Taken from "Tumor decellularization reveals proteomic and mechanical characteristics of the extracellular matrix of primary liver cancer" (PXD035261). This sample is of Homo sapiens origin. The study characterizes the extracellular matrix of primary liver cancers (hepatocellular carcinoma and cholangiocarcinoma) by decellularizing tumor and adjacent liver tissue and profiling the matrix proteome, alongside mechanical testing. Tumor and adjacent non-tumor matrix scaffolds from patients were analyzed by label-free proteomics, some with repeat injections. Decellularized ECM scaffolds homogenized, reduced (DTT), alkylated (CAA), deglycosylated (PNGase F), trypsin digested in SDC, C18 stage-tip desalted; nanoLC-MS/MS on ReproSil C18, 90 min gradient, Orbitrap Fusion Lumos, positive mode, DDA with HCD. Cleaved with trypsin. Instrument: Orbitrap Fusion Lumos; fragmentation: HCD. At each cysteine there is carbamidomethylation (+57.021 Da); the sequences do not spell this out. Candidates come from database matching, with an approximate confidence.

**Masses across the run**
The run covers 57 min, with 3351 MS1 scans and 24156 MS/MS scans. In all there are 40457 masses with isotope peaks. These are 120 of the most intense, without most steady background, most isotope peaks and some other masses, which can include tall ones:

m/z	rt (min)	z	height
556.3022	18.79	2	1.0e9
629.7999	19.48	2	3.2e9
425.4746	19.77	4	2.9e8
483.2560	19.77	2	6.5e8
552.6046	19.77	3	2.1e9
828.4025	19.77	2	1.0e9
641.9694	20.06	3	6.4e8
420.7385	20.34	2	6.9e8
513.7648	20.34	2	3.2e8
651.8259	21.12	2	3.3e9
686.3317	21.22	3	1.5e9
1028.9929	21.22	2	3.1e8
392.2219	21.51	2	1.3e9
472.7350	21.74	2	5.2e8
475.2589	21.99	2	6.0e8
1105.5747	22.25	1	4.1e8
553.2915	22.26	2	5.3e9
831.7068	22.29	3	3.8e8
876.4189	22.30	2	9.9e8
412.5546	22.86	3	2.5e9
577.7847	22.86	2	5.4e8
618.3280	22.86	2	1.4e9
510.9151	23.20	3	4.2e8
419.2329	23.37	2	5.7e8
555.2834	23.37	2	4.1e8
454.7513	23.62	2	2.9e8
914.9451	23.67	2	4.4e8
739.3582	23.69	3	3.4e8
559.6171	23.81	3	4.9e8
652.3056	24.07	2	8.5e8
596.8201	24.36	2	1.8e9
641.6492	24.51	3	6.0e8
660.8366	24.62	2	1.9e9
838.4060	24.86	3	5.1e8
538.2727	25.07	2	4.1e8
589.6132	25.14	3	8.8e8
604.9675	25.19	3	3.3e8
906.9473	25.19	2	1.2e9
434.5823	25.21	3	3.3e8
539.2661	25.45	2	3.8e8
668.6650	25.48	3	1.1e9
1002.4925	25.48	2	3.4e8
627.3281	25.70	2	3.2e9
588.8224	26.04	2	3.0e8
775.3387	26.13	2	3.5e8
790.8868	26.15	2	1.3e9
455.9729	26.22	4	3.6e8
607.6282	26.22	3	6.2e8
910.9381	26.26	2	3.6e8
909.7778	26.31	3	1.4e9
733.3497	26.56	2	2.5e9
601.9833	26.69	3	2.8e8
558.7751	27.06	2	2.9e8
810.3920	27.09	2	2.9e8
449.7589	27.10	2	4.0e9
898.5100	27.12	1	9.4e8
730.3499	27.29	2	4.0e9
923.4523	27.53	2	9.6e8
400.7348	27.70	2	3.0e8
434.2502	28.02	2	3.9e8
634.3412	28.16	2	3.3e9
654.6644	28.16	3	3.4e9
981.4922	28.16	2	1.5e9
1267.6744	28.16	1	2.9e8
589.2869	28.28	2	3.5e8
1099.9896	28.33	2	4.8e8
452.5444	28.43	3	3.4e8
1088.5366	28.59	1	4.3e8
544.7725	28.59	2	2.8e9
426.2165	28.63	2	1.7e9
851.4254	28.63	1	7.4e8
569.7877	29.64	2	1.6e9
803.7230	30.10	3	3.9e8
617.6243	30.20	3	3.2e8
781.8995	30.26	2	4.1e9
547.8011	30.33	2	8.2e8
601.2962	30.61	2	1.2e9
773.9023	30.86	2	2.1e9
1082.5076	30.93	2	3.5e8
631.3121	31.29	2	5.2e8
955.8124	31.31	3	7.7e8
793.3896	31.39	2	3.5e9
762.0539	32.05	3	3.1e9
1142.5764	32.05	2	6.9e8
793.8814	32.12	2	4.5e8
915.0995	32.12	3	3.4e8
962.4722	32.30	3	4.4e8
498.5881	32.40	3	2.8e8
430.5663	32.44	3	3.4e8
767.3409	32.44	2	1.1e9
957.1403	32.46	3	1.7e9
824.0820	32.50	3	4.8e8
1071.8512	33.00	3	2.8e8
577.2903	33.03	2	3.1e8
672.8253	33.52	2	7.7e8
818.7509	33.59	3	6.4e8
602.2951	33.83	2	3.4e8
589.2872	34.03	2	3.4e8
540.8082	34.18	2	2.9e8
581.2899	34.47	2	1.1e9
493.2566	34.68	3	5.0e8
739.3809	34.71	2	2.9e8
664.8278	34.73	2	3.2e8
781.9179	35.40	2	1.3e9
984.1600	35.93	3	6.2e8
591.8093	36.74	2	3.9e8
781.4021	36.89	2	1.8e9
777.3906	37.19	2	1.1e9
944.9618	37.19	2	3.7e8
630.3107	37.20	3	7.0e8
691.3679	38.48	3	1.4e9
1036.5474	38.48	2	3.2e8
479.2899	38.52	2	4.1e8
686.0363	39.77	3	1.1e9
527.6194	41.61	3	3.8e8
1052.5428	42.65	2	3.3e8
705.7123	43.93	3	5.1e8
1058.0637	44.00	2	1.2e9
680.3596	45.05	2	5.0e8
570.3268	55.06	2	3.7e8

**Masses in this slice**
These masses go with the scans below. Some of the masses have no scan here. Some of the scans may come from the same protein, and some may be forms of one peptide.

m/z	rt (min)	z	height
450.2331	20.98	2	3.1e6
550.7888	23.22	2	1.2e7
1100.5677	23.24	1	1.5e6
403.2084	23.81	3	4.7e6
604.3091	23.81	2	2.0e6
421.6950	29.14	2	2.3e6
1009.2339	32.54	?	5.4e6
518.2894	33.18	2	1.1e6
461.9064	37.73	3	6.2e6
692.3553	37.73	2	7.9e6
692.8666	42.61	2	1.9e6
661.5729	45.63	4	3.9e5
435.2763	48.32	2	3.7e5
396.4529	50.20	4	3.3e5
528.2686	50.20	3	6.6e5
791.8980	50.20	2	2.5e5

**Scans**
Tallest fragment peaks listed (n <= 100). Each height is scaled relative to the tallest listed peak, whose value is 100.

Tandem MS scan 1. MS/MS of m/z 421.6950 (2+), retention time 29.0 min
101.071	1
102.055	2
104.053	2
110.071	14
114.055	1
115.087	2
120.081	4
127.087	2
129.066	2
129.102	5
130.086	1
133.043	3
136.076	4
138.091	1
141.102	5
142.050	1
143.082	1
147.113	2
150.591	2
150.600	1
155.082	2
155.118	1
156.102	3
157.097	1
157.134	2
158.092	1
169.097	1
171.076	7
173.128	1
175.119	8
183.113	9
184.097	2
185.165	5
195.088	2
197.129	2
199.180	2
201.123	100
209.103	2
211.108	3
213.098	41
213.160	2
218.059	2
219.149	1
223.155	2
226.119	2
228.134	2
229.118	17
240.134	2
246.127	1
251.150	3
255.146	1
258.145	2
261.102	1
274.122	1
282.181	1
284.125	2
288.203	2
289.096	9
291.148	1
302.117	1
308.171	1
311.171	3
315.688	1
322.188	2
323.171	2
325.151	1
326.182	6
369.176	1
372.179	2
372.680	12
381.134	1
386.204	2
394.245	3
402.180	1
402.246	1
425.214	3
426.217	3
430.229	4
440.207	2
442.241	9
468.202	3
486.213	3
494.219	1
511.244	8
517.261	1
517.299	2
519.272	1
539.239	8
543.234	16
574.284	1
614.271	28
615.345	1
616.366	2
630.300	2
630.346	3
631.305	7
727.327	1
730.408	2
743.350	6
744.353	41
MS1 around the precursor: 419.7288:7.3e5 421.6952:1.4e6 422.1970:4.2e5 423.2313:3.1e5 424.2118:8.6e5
Best hit: DLAGCIHG 99%
From: Isocitrate dehydrogenase [NADP], mitochondrial (IDH2, P48735)
Labelled peaks: int(AG-CO) = 101.07, H immonium = 110.07, int(AG) = 129.07, C(cam) immonium = 133.04, y2-H2O = 195.09, a2 = 201.12, b2-H2O = 211.11, y2 = 213.10, int(GC) = 218.06, int(IH-CO) = 223.16, b2 = 229.12, int(CI-CO) = 246.13, int(IH) = 251.15, int(CI) = 274.12, int(AGC) = 289.10, y3-H2O = 308.17, y3 = 326.18, int(LAGC) = 402.18, y4-H2O = 468.20, y4 = 486.21, y5 = 543.23, y6 = 614.27

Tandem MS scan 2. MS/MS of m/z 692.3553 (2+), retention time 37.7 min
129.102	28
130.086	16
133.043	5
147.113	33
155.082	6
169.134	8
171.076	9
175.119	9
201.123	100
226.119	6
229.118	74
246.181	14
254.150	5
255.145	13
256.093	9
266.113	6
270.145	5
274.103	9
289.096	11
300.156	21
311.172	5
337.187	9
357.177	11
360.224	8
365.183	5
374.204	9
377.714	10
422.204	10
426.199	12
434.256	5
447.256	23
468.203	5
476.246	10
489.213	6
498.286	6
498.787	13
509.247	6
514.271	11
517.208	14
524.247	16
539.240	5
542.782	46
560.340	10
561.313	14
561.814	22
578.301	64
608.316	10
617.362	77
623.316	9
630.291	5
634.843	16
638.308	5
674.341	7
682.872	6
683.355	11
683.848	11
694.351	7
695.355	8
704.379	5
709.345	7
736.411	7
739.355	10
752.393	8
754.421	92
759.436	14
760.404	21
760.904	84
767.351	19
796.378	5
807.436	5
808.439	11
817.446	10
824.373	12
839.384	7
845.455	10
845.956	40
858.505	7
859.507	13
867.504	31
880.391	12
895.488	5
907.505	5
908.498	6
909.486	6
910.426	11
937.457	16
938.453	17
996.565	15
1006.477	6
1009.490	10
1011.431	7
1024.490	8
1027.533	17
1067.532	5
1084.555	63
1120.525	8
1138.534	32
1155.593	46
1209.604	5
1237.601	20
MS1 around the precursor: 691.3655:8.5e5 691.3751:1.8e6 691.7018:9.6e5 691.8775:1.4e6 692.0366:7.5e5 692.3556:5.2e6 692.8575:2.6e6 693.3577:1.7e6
Compared with scan 1, this peptide measures about 541.32 Da heavier. Recurring here: scan 1's b2. Shifted by that mass: scan 1's y2 to 754.42 (y7 here), y3 to 867.50 (y8 here), y4 to 1027.53 (y9 here), y5 to 1084.56 (y10 here), y6 to 1155.59 (y11 here).
Best hit: DLAGCIHGLSNVK 99%
From: Isocitrate dehydrogenase [NADP], mitochondrial (IDH2, P48735)
Labelled peaks: y1-H2O = 129.10, y1-NH3 = 130.09, C(cam) immonium = 133.04, y1 = 147.11, a2 = 201.12, b2 = 229.12, y2 = 246.18, int(AGC) = 289.10, b3 = 300.16, b4 = 357.18, y3 = 360.22, y7++ = 377.71, y8++ = 434.26, y4 = 447.26, int(GCIH) = 468.20, a5 = 489.21, y9++ = 514.27, b5 = 517.21, y10++ = 542.78, y5 = 560.34, y11++ = 578.30, y6 = 617.36, b6 = 630.29, y12++ = 634.84, parent-H2O++ = 683.36, parent-NH3++ = 683.85, y7-H2O = 736.41, a7 = 739.36, y7 = 754.42, b7 = 767.35, a8 = 796.38, b8 = 824.37, y8 = 867.50, b9 = 937.46, b9 iso1 = 938.45, b10-H2O = 1006.48, b10 = 1024.49, y9 = 1027.53, y10-NH3 = 1067.53, y10 = 1084.56, b11-H2O = 1120.53, b11 = 1138.53, y11 = 1155.59, a12 = 1209.60, b12 = 1237.60

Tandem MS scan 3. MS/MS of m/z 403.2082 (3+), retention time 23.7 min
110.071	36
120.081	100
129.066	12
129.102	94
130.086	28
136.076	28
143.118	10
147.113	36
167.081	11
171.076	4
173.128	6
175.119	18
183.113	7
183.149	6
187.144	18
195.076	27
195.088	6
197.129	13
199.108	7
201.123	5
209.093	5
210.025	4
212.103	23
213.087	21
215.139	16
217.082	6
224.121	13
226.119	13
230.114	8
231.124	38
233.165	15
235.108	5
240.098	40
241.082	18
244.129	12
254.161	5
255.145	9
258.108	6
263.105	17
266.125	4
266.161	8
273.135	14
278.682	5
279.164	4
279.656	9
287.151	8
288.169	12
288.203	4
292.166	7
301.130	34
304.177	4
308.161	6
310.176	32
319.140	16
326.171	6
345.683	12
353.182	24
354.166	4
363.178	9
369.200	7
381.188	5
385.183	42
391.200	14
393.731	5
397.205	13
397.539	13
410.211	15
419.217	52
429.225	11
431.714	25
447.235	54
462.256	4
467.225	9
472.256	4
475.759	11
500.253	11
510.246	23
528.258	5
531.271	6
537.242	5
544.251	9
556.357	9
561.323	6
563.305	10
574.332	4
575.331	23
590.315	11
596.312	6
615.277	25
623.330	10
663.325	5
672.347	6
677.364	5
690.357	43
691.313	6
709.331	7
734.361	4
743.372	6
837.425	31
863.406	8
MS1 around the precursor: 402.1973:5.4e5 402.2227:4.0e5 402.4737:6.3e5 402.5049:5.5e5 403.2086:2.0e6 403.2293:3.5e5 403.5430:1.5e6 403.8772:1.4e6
Best hit: QEIFDKHYK 99%
From: Isocitrate dehydrogenase [NADP], mitochondrial (IDH2, P48735)
Labelled peaks: H immonium = 110.07, F immonium = 120.08, y1-H2O = 129.10, y1-NH3 = 130.09, Y immonium = 136.08, y1 = 147.11, y3++ = 224.12, a2 = 230.11, int(FD-CO) = 235.11, b2-H2O = 240.10, b2-NH3 = 241.08, int(DK) = 244.13, b2 = 258.11, int(FD) = 263.11, int(KH) = 266.16, int(HY-CO) = 273.14, y4-NH3++ = 279.66, y4++ = 288.17, y2-H2O = 292.17, int(HY) = 301.13, y2 = 310.18, y5++ = 345.68, b3-H2O = 353.18, b3-NH3 = 354.17, int(DKH) = 381.19, int(FDK) = 391.20, parent-H2O+++ = 397.21, parent-H2O+++ iso1 = 397.54, y6-H2O++ = 410.21, y6++ = 419.22, y3-H2O = 429.23, y3 = 447.24, y7++ = 475.76, b4-H2O = 500.25, int(FDKH) = 528.26, y8-H2O++ = 531.27, int(DKHY) = 544.25, y4 = 575.33, b5-H2O = 615.28, y5-H2O = 672.35, y5 = 690.36, b6-H2O = 743.37, y6 = 837.43

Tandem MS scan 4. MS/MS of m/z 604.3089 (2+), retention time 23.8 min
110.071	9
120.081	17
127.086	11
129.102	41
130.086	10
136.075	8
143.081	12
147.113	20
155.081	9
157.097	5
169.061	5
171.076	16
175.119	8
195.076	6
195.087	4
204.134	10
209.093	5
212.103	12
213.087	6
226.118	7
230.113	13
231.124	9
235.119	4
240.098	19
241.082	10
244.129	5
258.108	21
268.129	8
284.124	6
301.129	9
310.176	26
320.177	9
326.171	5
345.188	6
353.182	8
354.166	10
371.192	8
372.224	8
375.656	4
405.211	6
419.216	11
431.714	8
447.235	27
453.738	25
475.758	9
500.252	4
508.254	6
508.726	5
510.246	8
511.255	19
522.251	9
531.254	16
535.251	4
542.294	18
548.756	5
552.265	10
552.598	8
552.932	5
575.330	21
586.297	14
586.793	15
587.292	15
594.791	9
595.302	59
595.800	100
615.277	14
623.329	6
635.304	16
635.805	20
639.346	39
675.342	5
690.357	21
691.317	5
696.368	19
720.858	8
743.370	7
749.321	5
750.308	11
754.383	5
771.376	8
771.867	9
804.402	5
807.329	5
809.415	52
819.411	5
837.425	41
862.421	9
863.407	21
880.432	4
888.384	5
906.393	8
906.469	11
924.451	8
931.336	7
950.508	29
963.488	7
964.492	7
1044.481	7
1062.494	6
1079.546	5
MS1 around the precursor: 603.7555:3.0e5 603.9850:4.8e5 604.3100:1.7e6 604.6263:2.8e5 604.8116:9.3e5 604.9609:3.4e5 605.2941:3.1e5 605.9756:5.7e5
The same neutral mass as scan 3, at another charge and at about the same time. Recurring here: scan 3's y1, y2, y3, y4, y5, y6, y6++ and y7++.
Best hit: QEIFDKHYK 99%
From: Isocitrate dehydrogenase [NADP], mitochondrial (IDH2, P48735)
Labelled peaks: H immonium = 110.07, F immonium = 120.08, y1-H2O = 129.10, y1-NH3 = 130.09, Y immonium = 136.08, y1 = 147.11, a2 = 230.11, b2-H2O = 240.10, b2-NH3 = 241.08, int(DK) = 244.13, b2 = 258.11, int(HY) = 301.13, y2 = 310.18, b3-H2O = 353.18, b3-NH3 = 354.17, b3 = 371.19, y6++ = 419.22, y3 = 447.24, y7++ = 475.76, b4-H2O = 500.25, b8-H2O++ = 522.25, b8++ = 531.25, y4 = 575.33, parent-H2O++ = 595.30, parent-NH3++ = 595.80, b5-H2O = 615.28, y5 = 690.36, b6-H2O = 743.37, y6-H2O = 819.41, y6 = 837.43, b7-H2O = 880.43, y7 = 950.51, b8-NH3 = 1044.48, y8 = 1079.55

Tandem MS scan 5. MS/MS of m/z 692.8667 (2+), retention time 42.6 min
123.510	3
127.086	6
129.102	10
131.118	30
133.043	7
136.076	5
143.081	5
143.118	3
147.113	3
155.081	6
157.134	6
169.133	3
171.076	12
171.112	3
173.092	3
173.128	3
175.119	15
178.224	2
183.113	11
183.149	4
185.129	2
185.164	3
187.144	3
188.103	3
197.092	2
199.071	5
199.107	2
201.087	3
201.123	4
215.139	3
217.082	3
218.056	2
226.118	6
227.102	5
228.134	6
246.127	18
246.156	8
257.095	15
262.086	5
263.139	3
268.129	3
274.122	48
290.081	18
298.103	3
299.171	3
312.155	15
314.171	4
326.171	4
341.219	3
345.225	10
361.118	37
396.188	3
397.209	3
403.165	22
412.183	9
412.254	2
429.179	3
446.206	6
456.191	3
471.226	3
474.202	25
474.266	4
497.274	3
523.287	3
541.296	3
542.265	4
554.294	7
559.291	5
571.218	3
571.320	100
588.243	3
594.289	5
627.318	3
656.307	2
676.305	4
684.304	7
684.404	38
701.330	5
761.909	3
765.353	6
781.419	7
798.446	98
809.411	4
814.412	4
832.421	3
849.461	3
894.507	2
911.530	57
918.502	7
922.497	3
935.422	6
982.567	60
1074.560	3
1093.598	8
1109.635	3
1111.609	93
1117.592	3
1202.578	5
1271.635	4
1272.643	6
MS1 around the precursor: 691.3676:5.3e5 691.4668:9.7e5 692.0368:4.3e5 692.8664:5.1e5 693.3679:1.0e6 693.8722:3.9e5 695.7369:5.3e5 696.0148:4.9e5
Best hit: LCEALNLPEVAR 99%
From: UDP-glucose 6-dehydrogenase (UGDH, O60701)
Labelled peaks: C(cam) immonium = 133.04, int(VA-CO) = 143.12, int(AL-CO) = 157.13, int(VA) = 171.11, int(EA-CO) = 173.09, y1 = 175.12, int(AL) = 185.13, int(PE-CO) = 199.11, int(EA) = 201.09, int(PE) = 227.10, int(LN) = 228.13, a2 = 246.13, y2 = 246.16, int(CE-CO) = 262.09, b2 = 274.12, int(CE) = 290.08, int(ALN) = 299.17, int(EAL) = 314.17, int(PEV) = 326.17, int(LNL) = 341.22, y3 = 345.23, int(CEA) = 361.12, int(PEVA) = 397.21, b3 = 403.17, int(ALNL) = 412.25, a4 = 446.21, b4-H2O = 456.19, b4 = 474.20, y4 = 474.27, y5-NH3 = 554.29, y5 = 571.32, y11-H2O++ = 627.32, b6-NH3 = 684.30, y6 = 684.40, b6 = 701.33, y7-NH3 = 781.42, y7 = 798.45, b7 = 814.41, y8-NH3 = 894.51, y8 = 911.53, y9 = 982.57, y10-H2O = 1093.60, y10 = 1111.61, y11 = 1271.64, y11 iso1 = 1272.64

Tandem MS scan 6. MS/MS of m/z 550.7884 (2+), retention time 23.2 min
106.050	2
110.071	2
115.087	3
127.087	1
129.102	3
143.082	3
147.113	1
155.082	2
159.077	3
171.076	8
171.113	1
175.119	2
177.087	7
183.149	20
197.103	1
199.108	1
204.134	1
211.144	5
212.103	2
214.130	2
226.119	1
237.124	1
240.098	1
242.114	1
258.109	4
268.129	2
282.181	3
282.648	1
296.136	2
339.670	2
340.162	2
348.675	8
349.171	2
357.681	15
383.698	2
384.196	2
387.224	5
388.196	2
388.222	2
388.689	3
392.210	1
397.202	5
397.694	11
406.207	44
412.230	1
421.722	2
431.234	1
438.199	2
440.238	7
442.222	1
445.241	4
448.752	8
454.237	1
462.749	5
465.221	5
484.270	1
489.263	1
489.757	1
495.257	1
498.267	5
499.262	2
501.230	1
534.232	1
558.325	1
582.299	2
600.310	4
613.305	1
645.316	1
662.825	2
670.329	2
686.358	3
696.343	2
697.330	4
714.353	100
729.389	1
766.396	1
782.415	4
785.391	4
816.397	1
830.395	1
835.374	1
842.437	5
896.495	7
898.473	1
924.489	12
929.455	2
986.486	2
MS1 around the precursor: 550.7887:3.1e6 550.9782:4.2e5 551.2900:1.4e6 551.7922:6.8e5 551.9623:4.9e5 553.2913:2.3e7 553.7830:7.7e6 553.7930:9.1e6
Best hit: GRPTSTNPIAS 99%
From: Isocitrate dehydrogenase [NADP], mitochondrial (IDH2, P48735)
Labelled peaks: y1 = 106.05, y2-H2O = 159.08, int(PT-CO) = 171.11, y2 = 177.09, int(PI-CO) = 183.15, b2-NH3 = 197.10, int(PT) = 199.11, int(PI) = 211.14, int(NP) = 212.10, b2 = 214.13, int(PIA) = 282.18, b7-H2O++ = 348.68, b7-NH3++ = 349.17, b7++ = 357.68, y4 = 387.22, b8-H2O++ = 397.20, b8-NH3++ = 397.69, b8++ = 406.21, b4 = 412.23, b9-NH3++ = 454.24, b9++ = 462.75, b10-H2O++ = 489.26, b10-NH3++ = 489.76, b10++ = 498.27, b5 = 499.26, int(PTSTN) = 501.23, b6-H2O = 582.30, b6 = 600.31, a7 = 686.36, b7-H2O = 696.34, b7-NH3 = 697.33, b7 = 714.35, a9 = 896.50, b9 = 924.49

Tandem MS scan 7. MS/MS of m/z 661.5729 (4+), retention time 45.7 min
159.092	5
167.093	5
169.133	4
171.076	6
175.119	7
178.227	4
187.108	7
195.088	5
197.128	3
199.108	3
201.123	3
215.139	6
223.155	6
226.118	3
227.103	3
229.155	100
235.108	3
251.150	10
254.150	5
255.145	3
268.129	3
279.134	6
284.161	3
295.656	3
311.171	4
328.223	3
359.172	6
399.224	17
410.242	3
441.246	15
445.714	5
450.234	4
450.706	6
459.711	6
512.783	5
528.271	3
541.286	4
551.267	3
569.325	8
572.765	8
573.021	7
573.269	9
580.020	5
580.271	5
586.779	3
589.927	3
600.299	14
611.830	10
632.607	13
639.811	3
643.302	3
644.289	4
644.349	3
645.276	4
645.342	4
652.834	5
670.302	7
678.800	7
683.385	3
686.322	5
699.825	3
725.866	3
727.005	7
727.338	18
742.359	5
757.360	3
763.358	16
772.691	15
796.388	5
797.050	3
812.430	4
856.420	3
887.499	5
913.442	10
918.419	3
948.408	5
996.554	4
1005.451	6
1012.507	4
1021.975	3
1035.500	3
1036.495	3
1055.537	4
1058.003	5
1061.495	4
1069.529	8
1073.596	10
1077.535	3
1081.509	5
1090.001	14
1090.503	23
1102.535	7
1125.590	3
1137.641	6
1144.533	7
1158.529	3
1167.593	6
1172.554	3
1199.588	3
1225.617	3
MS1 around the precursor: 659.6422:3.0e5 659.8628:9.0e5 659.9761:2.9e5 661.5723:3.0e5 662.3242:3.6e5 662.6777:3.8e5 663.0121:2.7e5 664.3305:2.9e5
Best hit: HGSKPM(+15.99)YTPEPDICHELLGHVPL 60%; HGSKP(+15.99)MYTPEPDICHELLGHVPL 15%
Localization is not certain.
From: Phenylalanine-4-hydroxylase (PAH, P00439), if the peptide is right
Labelled peaks, assuming the first: a2 = 167.09, b2 = 195.09, y2 = 229.16, y3 = 328.22, b8-H2O++ = 450.71, b8++ = 459.71, b10++ = 572.77, b10++ iso1 = 573.27, b16+++ = 632.61, y11++ = 644.35, b17+++ = 670.30, b12++ = 678.80, b19+++ = 727.01, b19+++ iso1 = 727.34, b20+++ = 772.69, b8 = 918.42, b16++ = 948.41, b18++ = 1061.50, b19++ = 1090.00, b19++ iso1 = 1090.50, b20++ = 1158.53

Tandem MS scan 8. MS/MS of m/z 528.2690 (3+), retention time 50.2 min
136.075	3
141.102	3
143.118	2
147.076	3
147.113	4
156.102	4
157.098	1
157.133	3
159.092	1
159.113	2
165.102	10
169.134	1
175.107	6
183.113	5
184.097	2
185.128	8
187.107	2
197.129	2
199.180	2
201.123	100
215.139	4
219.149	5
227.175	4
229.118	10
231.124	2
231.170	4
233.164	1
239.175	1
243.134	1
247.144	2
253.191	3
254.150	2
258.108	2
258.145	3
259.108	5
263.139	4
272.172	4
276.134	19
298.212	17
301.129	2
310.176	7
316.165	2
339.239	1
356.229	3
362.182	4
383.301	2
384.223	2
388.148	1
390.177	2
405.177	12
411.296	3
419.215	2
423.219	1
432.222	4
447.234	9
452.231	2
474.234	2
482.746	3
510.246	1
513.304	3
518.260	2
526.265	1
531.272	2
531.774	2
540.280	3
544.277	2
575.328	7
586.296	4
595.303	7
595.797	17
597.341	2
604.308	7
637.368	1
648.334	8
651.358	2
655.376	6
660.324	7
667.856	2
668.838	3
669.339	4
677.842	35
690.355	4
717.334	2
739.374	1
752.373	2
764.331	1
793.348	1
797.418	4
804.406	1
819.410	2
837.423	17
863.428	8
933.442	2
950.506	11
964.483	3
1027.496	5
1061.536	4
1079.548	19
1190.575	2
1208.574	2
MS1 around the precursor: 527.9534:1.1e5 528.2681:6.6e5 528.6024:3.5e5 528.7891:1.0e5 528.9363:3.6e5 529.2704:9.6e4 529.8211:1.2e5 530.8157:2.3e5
Compared with scan 4, this peptide measures about 375.18 Da heavier. Shared peaks include scan 4's y2, y3, y4, y5, y6, y6++, y7 and y8.
Best hit: DIFQEIFDKHYK 99%
From: Isocitrate dehydrogenase [NADP], mitochondrial (IDH2, P48735)
Labelled peaks: Y immonium = 136.08, y2-NH3++ = 147.08, y1 = 147.11, a2 = 201.12, int(EI-CO) = 215.14, b2 = 229.12, int(EI) = 243.13, int(QE) = 258.11, int(FQ) = 276.13, int(HY) = 301.13, y2 = 310.18, int(FQE) = 405.18, y6++ = 419.22, y3 = 447.23, y10+++ = 452.23, int(IFQE) = 518.26, y8-H2O++ = 531.27, y8-H2O++ iso1 = 531.77, y8++ = 540.28, y4 = 575.33, y9-H2O++ = 595.30, y9-NH3++ = 595.80, y9++ = 604.31, y10-H2O++ = 668.84, y10-H2O++ iso1 = 669.34, y10++ = 677.84, y5 = 690.36, y6-H2O = 819.41, y6 = 837.42, y7 = 950.51, y8-H2O = 1061.54, y8 = 1079.55, y9-NH3 = 1190.58

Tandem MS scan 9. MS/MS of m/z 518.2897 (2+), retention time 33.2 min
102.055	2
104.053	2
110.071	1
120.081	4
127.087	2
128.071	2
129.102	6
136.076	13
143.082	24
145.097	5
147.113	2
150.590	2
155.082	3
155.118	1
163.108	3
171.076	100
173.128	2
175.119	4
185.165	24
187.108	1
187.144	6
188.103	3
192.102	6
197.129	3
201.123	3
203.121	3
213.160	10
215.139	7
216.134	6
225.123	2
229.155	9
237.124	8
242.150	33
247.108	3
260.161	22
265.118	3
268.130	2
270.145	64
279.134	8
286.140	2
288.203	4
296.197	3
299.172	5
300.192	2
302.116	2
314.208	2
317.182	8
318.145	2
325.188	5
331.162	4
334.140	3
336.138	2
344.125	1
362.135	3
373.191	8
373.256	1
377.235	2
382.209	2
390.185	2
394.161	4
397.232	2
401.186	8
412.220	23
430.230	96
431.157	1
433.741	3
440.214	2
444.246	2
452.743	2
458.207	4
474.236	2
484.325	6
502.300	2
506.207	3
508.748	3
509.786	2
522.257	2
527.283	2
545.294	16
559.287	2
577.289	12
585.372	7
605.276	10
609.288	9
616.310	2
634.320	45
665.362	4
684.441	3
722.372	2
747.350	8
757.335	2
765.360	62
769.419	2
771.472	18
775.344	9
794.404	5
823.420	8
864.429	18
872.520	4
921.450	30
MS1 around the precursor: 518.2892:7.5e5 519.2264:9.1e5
Best hit: LVTISKDPY 80%
From: UDP-glucose 6-dehydrogenase (UGDH, O60701), if the peptide is right
Labelled peaks: Y immonium = 136.08, a2 = 185.17, b2 = 213.16, y2 = 279.13, b3-H2O = 296.20, b3 = 314.21, y3 = 394.16, y8-H2O++ = 452.74, y4 = 522.26, y5 = 609.29, y6 = 722.37, y7 = 823.42

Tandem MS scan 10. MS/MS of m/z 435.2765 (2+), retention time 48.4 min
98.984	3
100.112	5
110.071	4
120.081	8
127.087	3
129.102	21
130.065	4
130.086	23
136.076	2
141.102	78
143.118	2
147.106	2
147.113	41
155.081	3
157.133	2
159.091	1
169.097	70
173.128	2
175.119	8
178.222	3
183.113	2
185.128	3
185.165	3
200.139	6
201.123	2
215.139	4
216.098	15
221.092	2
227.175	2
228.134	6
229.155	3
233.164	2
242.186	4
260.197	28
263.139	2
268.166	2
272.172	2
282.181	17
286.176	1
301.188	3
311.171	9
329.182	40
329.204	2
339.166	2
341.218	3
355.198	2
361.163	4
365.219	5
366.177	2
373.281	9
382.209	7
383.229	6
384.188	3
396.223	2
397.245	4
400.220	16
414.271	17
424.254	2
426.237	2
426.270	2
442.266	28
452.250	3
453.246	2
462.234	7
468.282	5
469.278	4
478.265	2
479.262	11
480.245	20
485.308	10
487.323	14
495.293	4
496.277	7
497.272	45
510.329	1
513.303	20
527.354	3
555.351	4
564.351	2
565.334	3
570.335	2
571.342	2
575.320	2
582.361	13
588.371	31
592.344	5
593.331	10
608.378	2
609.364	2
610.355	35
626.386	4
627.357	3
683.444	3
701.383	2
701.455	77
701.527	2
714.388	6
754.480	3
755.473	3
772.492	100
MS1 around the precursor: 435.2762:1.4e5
Best hit: PALTNIIK 99%
From: Phenylalanine-4-hydroxylase (PAH, P00439)
Labelled peaks: y1-H2O = 129.10, y1-NH3 = 130.09, a2 = 141.10, y1 = 147.11, int(AL-CO) = 157.13, b2 = 169.10, int(AL) = 185.13, int(NI-CO) = 200.14, int(LT) = 215.14, int(TN) = 216.10, int(II) = 227.18, int(NI) = 228.13, y2-H2O = 242.19, y2 = 260.20, b3 = 282.18, y5-NH3++ = 286.18, int(LTN-H2O) = 311.17, int(LTN) = 329.18, int(NII) = 341.22, b4-H2O = 365.22, y3 = 373.28, b4 = 383.23, int(ALTN) = 400.22, parent-H2O++ = 426.27, int(LTNI) = 442.27, a5 = 469.28, b5-H2O = 479.26, b5-NH3 = 480.25, y4 = 487.32, b5 = 497.27, y5-NH3 = 571.34, a6 = 582.36, y5 = 588.37, b6-H2O = 592.34, b6-NH3 = 593.33, b6 = 610.36, y6-H2O = 683.44, y6 = 701.46, y7-H2O = 754.48, y7-NH3 = 755.47, y7 = 772.49

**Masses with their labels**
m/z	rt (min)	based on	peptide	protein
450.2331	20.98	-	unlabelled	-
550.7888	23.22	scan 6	GRPTSTNPIAS	IDH2
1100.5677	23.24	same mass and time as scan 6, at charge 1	GRPTSTNPIAS	IDH2
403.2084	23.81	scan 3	QEIFDKHYK	IDH2
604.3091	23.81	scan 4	QEIFDKHYK	IDH2
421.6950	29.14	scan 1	DLAGCIHG	IDH2
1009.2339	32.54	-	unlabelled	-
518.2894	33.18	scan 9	LVTISKDPY (uncertain)	UGDH, if the peptide is right
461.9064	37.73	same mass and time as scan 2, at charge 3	DLAGCIHGLSNVK	IDH2
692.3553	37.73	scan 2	DLAGCIHGLSNVK	IDH2
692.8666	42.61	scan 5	LCEALNLPEVAR	UGDH
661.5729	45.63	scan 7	HGSKPM(+15.99)YTPEPDICHELLGHVPL (uncertain)	PAH, if the peptide is right
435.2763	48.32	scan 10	PALTNIIK	PAH
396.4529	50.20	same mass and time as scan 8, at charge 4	DIFQEIFDKHYK	IDH2
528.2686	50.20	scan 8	DIFQEIFDKHYK	IDH2
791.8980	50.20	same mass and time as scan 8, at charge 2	DIFQEIFDKHYK	IDH2

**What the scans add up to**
- Scans 1, 2, 3, 4, 6 and 8: 5 peptides of Isocitrate dehydrogenase [NADP], mitochondrial (IDH2, P48735). These scans cover residues 264-275, 361-371 and 414-426 of its 452 residues.